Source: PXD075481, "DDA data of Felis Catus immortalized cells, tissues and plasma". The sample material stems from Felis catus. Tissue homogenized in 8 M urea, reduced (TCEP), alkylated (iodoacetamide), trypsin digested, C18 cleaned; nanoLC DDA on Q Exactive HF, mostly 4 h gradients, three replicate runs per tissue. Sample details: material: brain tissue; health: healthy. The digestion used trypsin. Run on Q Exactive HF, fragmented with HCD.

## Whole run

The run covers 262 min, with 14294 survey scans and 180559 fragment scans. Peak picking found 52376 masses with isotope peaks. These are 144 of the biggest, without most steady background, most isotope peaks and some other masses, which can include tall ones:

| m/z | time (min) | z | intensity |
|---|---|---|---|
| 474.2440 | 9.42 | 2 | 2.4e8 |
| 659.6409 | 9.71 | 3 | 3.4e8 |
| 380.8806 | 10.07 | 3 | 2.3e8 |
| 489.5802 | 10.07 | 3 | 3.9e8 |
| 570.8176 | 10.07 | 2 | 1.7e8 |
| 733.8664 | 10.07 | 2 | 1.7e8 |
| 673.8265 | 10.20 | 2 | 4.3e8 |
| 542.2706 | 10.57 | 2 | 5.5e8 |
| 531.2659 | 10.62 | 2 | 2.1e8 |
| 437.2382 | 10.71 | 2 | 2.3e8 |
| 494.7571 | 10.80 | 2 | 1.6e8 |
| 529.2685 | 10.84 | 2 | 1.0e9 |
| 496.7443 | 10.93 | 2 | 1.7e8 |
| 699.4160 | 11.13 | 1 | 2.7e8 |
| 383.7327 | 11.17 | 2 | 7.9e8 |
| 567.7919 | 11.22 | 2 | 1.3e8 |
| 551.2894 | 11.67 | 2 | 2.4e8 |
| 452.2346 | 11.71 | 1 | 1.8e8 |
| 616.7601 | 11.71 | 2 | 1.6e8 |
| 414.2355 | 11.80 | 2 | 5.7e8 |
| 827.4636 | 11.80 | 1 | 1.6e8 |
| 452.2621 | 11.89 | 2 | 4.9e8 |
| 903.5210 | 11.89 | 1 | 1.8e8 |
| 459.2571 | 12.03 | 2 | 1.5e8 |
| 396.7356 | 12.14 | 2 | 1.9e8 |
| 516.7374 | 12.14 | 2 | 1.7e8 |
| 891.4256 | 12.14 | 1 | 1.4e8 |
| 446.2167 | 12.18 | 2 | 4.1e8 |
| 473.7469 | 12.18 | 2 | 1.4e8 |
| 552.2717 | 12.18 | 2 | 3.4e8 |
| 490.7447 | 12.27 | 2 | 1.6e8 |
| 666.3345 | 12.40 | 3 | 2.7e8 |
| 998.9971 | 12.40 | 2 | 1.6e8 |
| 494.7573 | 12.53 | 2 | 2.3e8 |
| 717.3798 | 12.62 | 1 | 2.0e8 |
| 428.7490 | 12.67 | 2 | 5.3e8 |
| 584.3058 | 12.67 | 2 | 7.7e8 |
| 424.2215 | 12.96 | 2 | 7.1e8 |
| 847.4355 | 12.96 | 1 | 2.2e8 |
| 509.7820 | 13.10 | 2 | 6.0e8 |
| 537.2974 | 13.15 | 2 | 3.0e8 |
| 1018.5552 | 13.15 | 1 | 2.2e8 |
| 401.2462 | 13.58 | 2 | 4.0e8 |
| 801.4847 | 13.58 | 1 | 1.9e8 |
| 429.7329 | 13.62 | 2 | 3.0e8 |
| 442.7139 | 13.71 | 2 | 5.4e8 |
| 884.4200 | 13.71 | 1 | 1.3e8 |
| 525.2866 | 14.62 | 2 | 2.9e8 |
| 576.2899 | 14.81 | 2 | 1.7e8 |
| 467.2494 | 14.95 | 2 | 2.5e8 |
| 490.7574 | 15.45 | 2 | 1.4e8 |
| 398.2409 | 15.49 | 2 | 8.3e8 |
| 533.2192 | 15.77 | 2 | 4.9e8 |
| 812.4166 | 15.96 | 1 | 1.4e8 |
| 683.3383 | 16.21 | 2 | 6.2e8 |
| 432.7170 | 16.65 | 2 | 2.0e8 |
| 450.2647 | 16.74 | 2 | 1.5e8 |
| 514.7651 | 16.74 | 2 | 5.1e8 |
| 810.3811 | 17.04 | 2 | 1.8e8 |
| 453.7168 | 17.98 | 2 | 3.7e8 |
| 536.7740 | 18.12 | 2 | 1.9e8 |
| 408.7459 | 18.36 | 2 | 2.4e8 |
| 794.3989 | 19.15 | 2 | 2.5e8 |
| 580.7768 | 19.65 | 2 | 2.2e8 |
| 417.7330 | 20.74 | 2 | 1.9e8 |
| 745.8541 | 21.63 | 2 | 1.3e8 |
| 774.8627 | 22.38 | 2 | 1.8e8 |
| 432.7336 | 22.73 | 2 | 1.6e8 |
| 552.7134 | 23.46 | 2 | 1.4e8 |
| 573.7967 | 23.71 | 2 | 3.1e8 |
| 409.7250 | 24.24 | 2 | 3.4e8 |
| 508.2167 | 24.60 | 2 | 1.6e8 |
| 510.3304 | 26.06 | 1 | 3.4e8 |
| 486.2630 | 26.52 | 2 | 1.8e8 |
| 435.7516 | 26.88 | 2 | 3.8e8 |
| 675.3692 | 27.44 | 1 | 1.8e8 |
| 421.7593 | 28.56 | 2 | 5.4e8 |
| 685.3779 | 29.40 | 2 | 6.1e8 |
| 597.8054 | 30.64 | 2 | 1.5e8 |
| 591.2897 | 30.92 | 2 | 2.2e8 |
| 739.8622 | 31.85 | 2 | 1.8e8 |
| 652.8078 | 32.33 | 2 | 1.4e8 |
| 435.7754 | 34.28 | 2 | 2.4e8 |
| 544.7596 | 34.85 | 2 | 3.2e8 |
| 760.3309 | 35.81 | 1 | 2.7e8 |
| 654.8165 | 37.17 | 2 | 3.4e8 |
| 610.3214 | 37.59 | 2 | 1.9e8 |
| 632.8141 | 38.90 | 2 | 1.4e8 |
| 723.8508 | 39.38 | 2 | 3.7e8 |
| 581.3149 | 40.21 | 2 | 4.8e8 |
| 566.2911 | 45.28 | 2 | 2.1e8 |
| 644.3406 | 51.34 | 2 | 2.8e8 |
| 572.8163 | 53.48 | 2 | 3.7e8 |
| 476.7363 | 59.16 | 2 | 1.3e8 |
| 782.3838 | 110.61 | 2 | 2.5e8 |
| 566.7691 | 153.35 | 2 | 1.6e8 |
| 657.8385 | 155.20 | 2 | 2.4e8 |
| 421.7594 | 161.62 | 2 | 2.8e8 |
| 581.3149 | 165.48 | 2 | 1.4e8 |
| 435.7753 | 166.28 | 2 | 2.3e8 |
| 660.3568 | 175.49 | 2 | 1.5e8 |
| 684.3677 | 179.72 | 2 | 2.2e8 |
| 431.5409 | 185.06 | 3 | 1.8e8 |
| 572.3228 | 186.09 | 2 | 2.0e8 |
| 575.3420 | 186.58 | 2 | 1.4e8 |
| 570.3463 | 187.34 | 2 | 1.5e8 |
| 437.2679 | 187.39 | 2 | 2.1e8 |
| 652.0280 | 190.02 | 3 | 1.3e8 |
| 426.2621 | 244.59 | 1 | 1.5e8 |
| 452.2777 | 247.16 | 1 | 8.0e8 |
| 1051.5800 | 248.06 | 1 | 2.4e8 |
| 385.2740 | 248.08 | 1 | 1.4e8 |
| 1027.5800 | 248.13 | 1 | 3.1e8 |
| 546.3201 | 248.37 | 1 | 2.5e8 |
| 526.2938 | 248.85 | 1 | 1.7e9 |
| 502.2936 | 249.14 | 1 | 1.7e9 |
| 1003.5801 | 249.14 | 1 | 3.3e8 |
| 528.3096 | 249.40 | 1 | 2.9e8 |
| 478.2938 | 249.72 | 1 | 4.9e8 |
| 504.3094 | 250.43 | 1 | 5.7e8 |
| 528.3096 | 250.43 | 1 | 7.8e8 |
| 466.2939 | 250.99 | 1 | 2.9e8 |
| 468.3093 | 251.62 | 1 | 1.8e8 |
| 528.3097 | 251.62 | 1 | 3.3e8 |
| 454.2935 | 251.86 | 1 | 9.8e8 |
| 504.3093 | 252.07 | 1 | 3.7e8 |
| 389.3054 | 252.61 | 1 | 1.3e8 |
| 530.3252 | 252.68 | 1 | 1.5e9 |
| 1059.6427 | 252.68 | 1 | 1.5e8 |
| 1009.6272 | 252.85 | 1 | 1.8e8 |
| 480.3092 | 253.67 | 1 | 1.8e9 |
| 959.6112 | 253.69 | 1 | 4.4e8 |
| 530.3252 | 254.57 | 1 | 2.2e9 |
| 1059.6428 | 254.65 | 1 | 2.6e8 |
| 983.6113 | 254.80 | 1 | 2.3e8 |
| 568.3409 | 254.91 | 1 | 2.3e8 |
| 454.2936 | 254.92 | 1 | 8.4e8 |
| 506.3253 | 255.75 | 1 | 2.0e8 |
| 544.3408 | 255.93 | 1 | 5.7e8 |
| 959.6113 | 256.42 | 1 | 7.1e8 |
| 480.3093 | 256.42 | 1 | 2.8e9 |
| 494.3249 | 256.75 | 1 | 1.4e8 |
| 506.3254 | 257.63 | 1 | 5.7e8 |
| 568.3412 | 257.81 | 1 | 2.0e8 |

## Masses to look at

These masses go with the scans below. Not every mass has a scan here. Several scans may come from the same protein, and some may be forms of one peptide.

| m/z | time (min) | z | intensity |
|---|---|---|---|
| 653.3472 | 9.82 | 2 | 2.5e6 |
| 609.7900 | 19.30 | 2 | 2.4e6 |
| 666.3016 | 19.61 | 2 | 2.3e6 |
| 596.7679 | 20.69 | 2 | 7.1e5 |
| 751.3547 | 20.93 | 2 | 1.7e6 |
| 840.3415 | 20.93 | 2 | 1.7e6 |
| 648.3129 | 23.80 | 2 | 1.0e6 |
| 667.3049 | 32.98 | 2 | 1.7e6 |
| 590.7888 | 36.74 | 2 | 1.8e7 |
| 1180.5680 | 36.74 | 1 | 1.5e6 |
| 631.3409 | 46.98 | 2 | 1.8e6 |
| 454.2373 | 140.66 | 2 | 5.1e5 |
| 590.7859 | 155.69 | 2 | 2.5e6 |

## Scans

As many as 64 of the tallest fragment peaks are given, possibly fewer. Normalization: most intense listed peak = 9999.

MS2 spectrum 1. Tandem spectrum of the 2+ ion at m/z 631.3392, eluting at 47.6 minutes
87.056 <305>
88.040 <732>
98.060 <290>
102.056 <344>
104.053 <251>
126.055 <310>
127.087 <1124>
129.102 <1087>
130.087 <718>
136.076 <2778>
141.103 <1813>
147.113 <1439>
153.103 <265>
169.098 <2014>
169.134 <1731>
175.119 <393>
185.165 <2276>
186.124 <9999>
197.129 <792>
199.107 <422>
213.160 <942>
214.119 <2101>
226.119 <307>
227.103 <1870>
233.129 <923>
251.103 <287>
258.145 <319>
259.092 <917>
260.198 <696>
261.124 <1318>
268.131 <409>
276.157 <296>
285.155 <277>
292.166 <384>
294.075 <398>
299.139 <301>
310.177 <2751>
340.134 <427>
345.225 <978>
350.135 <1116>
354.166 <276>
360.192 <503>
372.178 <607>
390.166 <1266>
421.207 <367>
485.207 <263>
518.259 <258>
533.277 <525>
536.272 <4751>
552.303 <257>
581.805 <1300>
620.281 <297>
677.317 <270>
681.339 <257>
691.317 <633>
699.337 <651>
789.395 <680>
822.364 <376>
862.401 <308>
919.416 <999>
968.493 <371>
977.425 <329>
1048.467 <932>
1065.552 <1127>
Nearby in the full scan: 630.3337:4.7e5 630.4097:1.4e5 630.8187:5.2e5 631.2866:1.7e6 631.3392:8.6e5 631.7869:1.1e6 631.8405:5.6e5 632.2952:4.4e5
Annotated peaks: E immonium = 102.056, y1-18 = 129.102, y1-17 = 130.087, Y immonium = 136.076, y1 = 147.113, a2 = 169.134, b2 = 197.129, y2-18 = 258.145, y2 = 276.157, y9^2 = 533.277, y4 = 552.303, y10^2 = 581.805, y5 = 681.339, y8 = 968.493, y9 = 1065.552
Best candidate: VPPSTVEYLEK [0.99]
Probably mixed in: VIEPMAC[Carbamidomethyl]DGLR, charge 2, m/z 630.81; its peaks: y1 = 175.119, b2 = 213.160, y3 = 345.225, y5 = 620.281, y6 = 691.317, y7 = 822.364, y8 = 919.416

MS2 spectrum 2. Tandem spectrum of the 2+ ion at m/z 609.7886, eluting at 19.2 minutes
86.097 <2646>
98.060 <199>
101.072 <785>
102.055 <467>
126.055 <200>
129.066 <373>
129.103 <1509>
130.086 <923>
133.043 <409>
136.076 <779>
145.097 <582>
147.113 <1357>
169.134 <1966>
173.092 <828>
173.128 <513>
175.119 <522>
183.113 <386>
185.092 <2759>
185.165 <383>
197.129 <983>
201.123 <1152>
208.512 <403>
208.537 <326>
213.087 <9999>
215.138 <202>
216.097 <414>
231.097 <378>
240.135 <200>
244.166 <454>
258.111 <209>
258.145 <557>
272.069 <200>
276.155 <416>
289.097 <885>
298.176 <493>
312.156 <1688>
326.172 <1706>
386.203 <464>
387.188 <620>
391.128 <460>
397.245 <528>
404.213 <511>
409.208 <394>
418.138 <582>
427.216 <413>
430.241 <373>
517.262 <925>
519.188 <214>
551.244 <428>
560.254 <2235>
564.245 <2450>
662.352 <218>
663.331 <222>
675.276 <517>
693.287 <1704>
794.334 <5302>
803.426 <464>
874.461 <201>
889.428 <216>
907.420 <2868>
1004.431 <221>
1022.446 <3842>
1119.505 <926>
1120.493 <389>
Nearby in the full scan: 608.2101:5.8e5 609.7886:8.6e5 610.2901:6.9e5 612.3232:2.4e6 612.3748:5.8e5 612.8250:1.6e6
Annotated peaks: L/I immonium = 86.097, Q immonium = 101.072, E immonium = 102.055, y1-18 = 129.103, y1-17 = 130.086, C(cam) immonium = 133.043, y1 = 147.113, a2 = 169.134, internal PD-28 = 185.092, b2 = 197.129, internal PD = 213.087, internal IT = 215.138, internal TE = 231.097, internal QE = 258.111, y2-18 = 258.145, y2 = 276.155, internal C[Carbamidomethyl]Q = 289.097, b3 = 312.156, internal PDI = 326.172, y3-18 = 386.203, y3-17 = 387.188, internal TEC[Carbamidomethyl] = 391.128, y3 = 404.213, internal EC[Carbamidomethyl]Q = 418.138, internal PDIT = 427.216, internal TEC[Carbamidomethyl]Q = 519.188, y9-18^2 = 551.244, y9^2 = 560.254, y4 = 564.245, y5-18 = 675.276, y5 = 693.287, y6 = 794.334, y7 = 907.420, y8-18 = 1004.431, y8 = 1022.446, y9 = 1119.505
Best candidate: VPDITEC[Carbamidomethyl]QEK [0.99]

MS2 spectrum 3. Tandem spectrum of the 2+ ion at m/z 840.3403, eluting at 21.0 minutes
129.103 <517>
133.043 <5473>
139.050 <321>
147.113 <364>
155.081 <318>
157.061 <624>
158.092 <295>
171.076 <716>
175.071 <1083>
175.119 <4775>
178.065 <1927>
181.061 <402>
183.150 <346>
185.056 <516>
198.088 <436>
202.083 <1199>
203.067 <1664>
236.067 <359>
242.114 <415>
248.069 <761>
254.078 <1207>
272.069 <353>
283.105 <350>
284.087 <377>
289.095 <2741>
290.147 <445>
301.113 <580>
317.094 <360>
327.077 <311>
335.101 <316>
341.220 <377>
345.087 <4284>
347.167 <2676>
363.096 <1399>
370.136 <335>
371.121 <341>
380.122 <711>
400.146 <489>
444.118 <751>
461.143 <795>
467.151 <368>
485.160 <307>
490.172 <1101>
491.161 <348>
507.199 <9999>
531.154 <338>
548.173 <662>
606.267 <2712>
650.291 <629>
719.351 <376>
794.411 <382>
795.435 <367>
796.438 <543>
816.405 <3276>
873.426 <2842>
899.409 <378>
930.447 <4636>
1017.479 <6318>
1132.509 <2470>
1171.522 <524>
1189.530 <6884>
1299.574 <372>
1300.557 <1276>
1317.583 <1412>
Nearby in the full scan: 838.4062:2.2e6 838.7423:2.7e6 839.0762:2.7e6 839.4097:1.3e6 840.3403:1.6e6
Annotated peaks: C(cam) immonium = 133.043, internal GP = 155.081, y1-17 = 158.092, a2 = 175.071, y1 = 175.119, b2-18 = 185.056, internal SGG = 202.083, b2 = 203.067, internal SC[Carbamidomethyl] = 248.069, internal C[Carbamidomethyl]Q = 289.095, y2 = 290.147, internal QGD = 301.113, a3 = 335.101, b3-18 = 345.087, y3 = 347.167, b3 = 363.096, internal C[Carbamidomethyl]QGD = 461.143, y4-17 = 490.172, b4 = 491.161, y4 = 507.199, b5-17 = 531.154, b5 = 548.173, y5 = 606.267, y13-18^2 = 650.291, y6 = 719.351, y7 = 816.405, y8 = 873.426, y9 = 930.447, y10 = 1017.479, y11 = 1132.509, y12-18 = 1171.522, y12 = 1189.530, y13-18 = 1299.574, y13-17 = 1300.557, y13 = 1317.583
Best candidate: DSC[Carbamidomethyl]QGDSGGPLVC[Carbamidomethyl]GDR [0.99]

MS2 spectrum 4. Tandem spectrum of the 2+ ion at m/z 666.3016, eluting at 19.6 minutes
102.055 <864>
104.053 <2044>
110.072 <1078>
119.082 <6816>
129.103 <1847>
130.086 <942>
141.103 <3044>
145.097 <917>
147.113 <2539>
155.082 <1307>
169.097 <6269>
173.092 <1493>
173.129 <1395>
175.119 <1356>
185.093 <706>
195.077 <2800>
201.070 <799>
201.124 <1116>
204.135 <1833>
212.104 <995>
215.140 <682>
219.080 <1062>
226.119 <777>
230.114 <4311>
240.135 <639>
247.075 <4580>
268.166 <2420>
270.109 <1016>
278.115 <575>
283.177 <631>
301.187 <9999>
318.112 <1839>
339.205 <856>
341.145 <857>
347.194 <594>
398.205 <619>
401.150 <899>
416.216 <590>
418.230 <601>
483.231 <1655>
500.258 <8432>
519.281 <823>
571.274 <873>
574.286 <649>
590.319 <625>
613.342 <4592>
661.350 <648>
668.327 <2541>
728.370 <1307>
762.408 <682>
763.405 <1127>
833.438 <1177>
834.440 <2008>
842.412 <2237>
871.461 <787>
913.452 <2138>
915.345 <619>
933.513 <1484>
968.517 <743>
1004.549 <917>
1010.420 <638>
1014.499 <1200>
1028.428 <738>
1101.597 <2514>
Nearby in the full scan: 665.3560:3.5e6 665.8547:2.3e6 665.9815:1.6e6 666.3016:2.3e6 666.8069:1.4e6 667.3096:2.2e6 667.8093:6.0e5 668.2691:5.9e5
Annotated peaks: M immonium = 104.053, y1 = 175.119, a2 = 219.080, b2 = 247.075, b3 = 318.112, b4-18 = 401.150, y4-17 = 483.231, y4 = 500.258, y5 = 613.342, y6 = 728.370, y7 = 842.412, y8 = 913.452, y9 = 1014.499
Best candidate: MDATANDIPNNR [0.99]
Probably mixed in: TQPAVATAATAAEK, charge 2, m/z 665.35; its peaks: y1 = 147.113, b2 = 230.114, y3 = 347.194, b4 = 398.205, y4 = 418.230, y5 = 519.281, y6 = 590.319, y7 = 661.350, y9 = 833.438

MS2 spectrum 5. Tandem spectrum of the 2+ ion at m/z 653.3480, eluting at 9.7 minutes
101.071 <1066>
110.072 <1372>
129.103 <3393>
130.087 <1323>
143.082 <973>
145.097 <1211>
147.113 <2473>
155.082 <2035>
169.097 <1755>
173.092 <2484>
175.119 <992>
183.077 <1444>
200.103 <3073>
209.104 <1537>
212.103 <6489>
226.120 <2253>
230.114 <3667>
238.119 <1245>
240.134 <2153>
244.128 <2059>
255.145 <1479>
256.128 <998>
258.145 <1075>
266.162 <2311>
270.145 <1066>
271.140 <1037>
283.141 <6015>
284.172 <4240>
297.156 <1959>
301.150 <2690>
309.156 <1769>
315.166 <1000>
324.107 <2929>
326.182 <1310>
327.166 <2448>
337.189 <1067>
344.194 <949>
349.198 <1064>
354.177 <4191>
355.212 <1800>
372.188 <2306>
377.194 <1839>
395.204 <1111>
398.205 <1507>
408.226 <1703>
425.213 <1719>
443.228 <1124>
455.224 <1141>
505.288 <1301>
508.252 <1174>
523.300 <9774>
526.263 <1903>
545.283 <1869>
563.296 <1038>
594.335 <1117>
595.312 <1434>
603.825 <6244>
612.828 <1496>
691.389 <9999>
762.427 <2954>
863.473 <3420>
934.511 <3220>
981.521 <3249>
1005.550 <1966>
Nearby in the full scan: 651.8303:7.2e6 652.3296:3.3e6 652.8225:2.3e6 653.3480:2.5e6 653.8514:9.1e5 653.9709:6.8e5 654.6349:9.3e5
Annotated peaks: a2 = 101.071, H immonium = 110.072, y1-18 = 129.103, y1-17 = 130.087, internal AA = 143.082, internal AT-28 = 145.097, y1 = 147.113, internal AT-18 = 155.082, internal AP = 169.097, internal AT = 173.092, internal AH = 209.104, b3-18 = 212.103, internal ATA-18 = 226.120, b3 = 230.114, internal APA = 240.134, internal ATA = 244.128, y2-18 = 266.162, internal TAP = 270.145, b4-18 = 283.141, y2 = 284.172, b4 = 301.150, internal ATAA = 315.166, internal APAP = 337.189, a5 = 344.194, b5-18 = 354.177, y3 = 355.212, b5 = 372.188, internal PAAH = 377.194, internal PAPAA = 408.226, b6-18 = 425.213, b6 = 443.228, y5 = 523.300, b7-18 = 526.263, internal PAPAAH = 545.283, y6 = 594.335, y7 = 691.389, y8 = 762.427, y9 = 863.473, y10 = 934.511, y11 = 1005.550
Best candidate: GATAAATAPAPAAHK [0.99]

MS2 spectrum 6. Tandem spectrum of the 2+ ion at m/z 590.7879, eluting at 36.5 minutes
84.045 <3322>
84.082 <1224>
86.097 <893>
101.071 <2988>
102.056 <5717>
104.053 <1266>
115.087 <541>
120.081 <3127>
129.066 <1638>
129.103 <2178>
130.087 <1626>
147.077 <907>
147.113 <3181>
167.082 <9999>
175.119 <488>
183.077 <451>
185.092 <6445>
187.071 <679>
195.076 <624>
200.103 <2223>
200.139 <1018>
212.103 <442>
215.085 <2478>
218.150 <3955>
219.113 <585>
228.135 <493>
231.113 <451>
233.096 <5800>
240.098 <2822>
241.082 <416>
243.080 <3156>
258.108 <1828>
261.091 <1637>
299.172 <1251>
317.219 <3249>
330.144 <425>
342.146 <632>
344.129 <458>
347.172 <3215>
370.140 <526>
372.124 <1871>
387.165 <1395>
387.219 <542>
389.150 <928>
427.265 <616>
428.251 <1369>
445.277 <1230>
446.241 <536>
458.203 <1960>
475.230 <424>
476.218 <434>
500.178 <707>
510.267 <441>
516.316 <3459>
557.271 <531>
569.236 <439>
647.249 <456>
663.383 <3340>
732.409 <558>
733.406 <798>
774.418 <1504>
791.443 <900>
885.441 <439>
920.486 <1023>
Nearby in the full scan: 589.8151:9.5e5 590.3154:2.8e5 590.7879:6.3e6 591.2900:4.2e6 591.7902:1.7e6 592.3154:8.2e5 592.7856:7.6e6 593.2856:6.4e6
Annotated peaks: E-18 immonium = 84.045, K-17 immonium = 84.082, Q immonium = 101.071, a1 = 102.056, M immonium = 104.053, F immonium = 120.081, y1-18 = 129.103, y1-17 = 130.087, y1 = 147.113, internal AQ = 200.103, y2-18 = 200.139, y2 = 218.150, internal FA = 219.113, internal QV = 228.135, a2 = 233.096, internal EQ-18 = 240.098, b2-18 = 243.080, internal EQ = 258.108, b2 = 261.091, internal AQV = 299.172, y3 = 317.219, internal QFA = 347.172, b3-18 = 372.124, internal MEQ = 389.150, y4-18 = 427.265, y4-17 = 428.251, y4 = 445.277, internal FAQV = 446.241, internal QFAQ = 475.230, internal EQFA = 476.218, b4-18 = 500.178, y5 = 516.316, b5-18 = 647.249, y6 = 663.383, y7-17 = 774.418, y7 = 791.443, y8 = 920.486
Best candidate: EMEQFAQVAK [0.99]

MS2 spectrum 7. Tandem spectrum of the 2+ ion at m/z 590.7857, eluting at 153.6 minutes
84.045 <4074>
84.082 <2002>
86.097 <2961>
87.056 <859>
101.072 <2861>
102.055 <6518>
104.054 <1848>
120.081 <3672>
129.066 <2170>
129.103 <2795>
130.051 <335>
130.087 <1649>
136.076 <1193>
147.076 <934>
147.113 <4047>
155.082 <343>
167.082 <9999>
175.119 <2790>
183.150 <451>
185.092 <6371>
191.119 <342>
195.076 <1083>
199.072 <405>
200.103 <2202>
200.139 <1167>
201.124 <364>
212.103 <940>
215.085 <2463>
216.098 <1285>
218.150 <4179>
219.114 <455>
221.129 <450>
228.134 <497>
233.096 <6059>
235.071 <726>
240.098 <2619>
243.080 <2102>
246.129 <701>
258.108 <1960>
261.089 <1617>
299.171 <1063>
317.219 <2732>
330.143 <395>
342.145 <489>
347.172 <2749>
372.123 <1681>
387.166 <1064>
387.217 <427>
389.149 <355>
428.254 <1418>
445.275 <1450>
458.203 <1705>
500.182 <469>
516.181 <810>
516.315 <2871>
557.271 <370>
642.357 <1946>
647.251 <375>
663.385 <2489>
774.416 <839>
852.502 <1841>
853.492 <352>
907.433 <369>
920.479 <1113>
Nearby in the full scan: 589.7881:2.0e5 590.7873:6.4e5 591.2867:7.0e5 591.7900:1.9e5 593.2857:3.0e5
The same precursor as scan 6, but 117 min later. The peaks in common include scan 6's b2, y1, y2, y3, y4, y5, y6 and y8.
Annotated peaks: E-18 immonium = 84.045, K-17 immonium = 84.082, Q immonium = 101.072, a1 = 102.055, M immonium = 104.054, F immonium = 120.081, y1-18 = 129.103, y1-17 = 130.087, y1 = 147.113, y2-18 = 200.139, y2-17 = 201.124, y2 = 218.150, a2 = 233.096, b2-18 = 243.080, b2 = 261.089, internal AQV = 299.171, y3 = 317.219, internal QFA = 347.172, b3-18 = 372.123, internal MEQ = 389.149, y4-17 = 428.254, y4 = 445.275, b4-18 = 500.182, y5 = 516.315, b5-18 = 647.251, y6 = 663.385, y7-17 = 774.416, y8 = 920.479
Best candidate: EMEQFAQVAK [0.99]

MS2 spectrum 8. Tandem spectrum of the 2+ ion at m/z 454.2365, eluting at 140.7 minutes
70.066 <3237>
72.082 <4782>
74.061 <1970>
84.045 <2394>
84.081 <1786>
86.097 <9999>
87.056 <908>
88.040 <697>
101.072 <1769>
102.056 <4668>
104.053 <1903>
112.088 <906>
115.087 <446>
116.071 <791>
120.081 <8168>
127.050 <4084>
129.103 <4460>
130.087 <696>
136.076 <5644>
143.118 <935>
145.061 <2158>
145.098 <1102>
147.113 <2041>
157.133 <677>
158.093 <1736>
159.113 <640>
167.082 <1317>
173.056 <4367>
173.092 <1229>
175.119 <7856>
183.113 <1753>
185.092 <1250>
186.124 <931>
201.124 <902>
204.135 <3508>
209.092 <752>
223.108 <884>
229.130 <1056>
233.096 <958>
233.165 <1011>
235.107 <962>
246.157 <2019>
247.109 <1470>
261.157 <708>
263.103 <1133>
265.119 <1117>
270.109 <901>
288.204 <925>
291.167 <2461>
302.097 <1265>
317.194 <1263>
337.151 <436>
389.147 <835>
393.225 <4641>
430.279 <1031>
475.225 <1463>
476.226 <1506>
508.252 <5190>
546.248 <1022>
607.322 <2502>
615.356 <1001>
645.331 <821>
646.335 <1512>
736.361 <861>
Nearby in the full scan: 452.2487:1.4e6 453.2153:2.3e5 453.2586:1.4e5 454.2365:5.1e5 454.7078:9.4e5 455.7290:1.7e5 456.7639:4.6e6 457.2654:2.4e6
Annotated peaks: E-18 immonium = 84.045, L/I immonium = 86.097, N immonium = 87.056, a1 = 102.056, R-17 immonium = 112.088, Y immonium = 136.076, y1-17 = 158.093, y1 = 175.119, y2-17 = 229.130, y2 = 246.157, a2 = 265.119, y3 = 317.194, b3-18 = 389.147, y4 = 430.279, y6 = 615.356
Best candidate: EYNALAAR [0.80]
Probably mixed in: GDEVDFAR, charge 2, m/z 454.71; its peaks: b2 = 173.056, b3 = 302.097, y3 = 393.225, y4 = 508.252, y5 = 607.322, y6 = 736.361

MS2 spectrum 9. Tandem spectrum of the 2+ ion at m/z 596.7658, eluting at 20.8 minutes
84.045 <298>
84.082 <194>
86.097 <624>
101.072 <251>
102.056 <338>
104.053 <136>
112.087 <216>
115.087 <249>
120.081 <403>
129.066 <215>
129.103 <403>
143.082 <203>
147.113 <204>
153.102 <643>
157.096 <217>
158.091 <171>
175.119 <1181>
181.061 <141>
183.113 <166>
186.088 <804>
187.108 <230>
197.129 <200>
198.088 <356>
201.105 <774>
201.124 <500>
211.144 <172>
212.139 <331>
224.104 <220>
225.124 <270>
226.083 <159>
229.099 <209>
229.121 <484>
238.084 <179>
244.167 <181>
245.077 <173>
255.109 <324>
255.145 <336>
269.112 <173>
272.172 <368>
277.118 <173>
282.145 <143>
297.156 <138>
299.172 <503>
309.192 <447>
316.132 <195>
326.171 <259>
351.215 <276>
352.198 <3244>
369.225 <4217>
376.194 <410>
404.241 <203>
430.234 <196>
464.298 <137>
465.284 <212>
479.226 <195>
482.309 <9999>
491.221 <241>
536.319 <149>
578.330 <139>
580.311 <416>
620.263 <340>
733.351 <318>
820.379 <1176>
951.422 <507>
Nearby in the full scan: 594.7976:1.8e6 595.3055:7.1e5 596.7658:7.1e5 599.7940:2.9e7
Annotated peaks: E-18 immonium = 84.045, L/I immonium = 86.097, E immonium = 102.056, M immonium = 104.053, R-17 immonium = 112.087, y1-17 = 158.091, y1 = 175.119, b3-18 = 224.104, y3 = 376.194, y4 = 491.221, y5 = 620.263, y6 = 733.351, y7 = 820.379, y8 = 951.422
Best candidate: GSPMSLEDSNR [0.90]

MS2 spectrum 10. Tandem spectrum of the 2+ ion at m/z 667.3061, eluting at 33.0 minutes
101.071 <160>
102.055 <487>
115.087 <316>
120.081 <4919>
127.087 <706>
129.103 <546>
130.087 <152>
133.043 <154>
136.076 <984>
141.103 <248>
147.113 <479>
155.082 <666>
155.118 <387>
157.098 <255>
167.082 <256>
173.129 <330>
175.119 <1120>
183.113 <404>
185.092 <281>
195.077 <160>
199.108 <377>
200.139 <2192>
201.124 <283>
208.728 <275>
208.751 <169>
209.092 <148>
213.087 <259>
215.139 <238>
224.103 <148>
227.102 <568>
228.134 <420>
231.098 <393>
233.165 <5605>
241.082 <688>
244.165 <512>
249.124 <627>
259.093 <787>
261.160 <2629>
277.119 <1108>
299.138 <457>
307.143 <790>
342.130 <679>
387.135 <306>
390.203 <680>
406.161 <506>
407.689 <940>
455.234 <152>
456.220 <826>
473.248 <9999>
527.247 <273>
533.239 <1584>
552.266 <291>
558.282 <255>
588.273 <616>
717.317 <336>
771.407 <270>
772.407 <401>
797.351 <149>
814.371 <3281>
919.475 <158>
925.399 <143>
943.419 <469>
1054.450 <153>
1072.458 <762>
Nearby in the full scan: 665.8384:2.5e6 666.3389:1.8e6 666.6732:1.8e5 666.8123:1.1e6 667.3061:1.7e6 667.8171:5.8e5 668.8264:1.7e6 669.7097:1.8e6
Annotated peaks: E immonium = 102.055, F immonium = 120.081, internal PS-28 = 157.098, internal PS-18 = 167.082, y1 = 175.119, internal PS = 185.092, internal EP-28 = 199.108, internal EP-18 = 209.092, internal DP = 213.087, internal EP = 227.102, internal EE-28 = 231.098, a2 = 233.165, internal EE-18 = 241.082, internal FE-28 = 249.124, internal EE = 259.093, b2 = 261.160, internal FE = 277.119, internal PSN = 299.138, internal PED = 342.130, b3 = 390.203, internal FEE = 406.161, y7^2 = 407.689, y4-18 = 455.234, y4-17 = 456.220, y4 = 473.248, y5 = 588.273, y6 = 717.317, y7-17 = 797.351, y7 = 814.371, y8-18 = 925.399, y8 = 943.419, y9-18 = 1054.450, y9 = 1072.458
Best candidate: LFEEPEDPSNR selected as M+1 [0.90]

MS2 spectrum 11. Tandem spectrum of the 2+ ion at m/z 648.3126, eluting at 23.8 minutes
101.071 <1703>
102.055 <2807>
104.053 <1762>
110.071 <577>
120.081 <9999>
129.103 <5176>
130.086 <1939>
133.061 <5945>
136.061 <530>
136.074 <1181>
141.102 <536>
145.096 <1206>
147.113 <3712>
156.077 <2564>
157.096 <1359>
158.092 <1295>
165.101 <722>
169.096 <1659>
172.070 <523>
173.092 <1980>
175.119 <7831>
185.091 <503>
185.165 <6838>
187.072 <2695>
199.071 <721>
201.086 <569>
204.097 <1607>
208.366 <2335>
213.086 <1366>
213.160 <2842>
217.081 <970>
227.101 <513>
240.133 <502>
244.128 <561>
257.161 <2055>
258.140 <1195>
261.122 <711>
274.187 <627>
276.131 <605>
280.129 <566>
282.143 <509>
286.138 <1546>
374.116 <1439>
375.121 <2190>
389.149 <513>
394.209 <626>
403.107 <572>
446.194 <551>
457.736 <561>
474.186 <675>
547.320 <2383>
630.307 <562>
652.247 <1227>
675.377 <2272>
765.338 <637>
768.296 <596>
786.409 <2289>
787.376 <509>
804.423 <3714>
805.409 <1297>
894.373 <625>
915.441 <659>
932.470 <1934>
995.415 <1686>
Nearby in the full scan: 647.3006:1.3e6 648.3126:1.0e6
Annotated peaks: Q immonium = 101.071, a1 = 102.055, F immonium = 120.081, y1-17 = 158.092, y1 = 175.119, b2-18 = 199.071, b2 = 217.081, y2-17 = 257.161, y2 = 274.187, y8-18^2 = 457.736, y5 = 547.320, y6 = 675.377, y7-18 = 786.409, y7 = 804.423, y8-17 = 915.441, y8 = 932.470
Best candidate: ESFQEQSSVVR [0.99]

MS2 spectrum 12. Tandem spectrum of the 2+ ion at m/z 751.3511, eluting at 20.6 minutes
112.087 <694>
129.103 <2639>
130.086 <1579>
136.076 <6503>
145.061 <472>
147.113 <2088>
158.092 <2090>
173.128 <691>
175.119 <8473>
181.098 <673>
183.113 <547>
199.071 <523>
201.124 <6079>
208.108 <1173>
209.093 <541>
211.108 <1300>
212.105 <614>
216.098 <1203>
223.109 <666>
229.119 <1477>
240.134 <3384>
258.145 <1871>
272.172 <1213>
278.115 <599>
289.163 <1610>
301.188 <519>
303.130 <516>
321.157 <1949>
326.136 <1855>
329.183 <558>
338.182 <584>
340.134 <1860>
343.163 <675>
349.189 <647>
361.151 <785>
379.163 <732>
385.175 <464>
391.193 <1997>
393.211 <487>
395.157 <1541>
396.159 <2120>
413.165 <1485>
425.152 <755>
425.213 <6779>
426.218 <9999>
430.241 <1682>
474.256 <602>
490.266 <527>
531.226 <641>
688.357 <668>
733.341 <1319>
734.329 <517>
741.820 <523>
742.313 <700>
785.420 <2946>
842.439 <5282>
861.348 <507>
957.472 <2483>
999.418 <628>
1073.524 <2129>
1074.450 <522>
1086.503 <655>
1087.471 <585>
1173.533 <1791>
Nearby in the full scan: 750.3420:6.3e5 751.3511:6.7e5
Annotated peaks: R-17 immonium = 112.087, y1-17 = 158.092, a2 = 173.128, y1 = 175.119, b2-18 = 183.113, b2 = 201.124, internal SGA = 216.098, b3-18 = 240.134, b3 = 258.145, a4 = 301.188, internal SGAS = 303.130, b4 = 329.183, y3 = 391.193, y7^2 = 393.211, y4 = 490.266, y6 = 688.357, y7 = 785.420, y8 = 842.439, y9 = 957.472, y10 = 1086.503, y11 = 1173.533
Best candidate: LSGASEDGPPTVSER [0.90]

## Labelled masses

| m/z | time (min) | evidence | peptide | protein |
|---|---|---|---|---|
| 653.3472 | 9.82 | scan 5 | GATAAATAPAPAAHK | H1-10 |
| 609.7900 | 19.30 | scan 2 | VPDITEC[Carbamidomethyl]QEK | NDUFB10 |
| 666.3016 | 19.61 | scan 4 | MDATANDIPNNR | PDIA4 |
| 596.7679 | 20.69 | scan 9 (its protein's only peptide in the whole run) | GSPMSLEDSNR | UBE3C (rests on one peptide) |
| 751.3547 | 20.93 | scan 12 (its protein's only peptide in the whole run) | LSGASEDGPPTVSER | SLC41A3 (rests on one peptide) |
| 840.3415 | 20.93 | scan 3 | DSC[Carbamidomethyl]QGDSGGPLVC[Carbamidomethyl]GDR | KLK6 |
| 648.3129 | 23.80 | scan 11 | ESFQEQSSVVR | KLK6 |
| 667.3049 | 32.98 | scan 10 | LFEEPEDPSNR selected as M+1 | PPP2R2D |
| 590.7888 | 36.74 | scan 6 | EMEQFAQVAK | NDUFB10 |
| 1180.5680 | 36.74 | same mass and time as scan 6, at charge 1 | EMEQFAQVAK | NDUFB10 |
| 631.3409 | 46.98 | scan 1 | VPPSTVEYLEK | AAMDC |
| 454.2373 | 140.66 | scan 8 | EYNALAAR (uncertain) | AAMDC, if the peptide is right |
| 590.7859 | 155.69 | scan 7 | EMEQFAQVAK | NDUFB10 |

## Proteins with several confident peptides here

- Scans 2, 6 and 7: 2 peptides of NADH dehydrogenase [ubiquinone] 1 beta subcomplex subunit 10 (NDUFB10, A0ABI7WCT0). These scans cover residues 65-74 and 122-131 of its 170 residues.
- Scans 3 and 11: 2 peptides of Peptidase S1 domain-containing protein (KLK6, A0ABI8AJM0). These scans cover residues 82-92 and 192-207 of its 245 residues.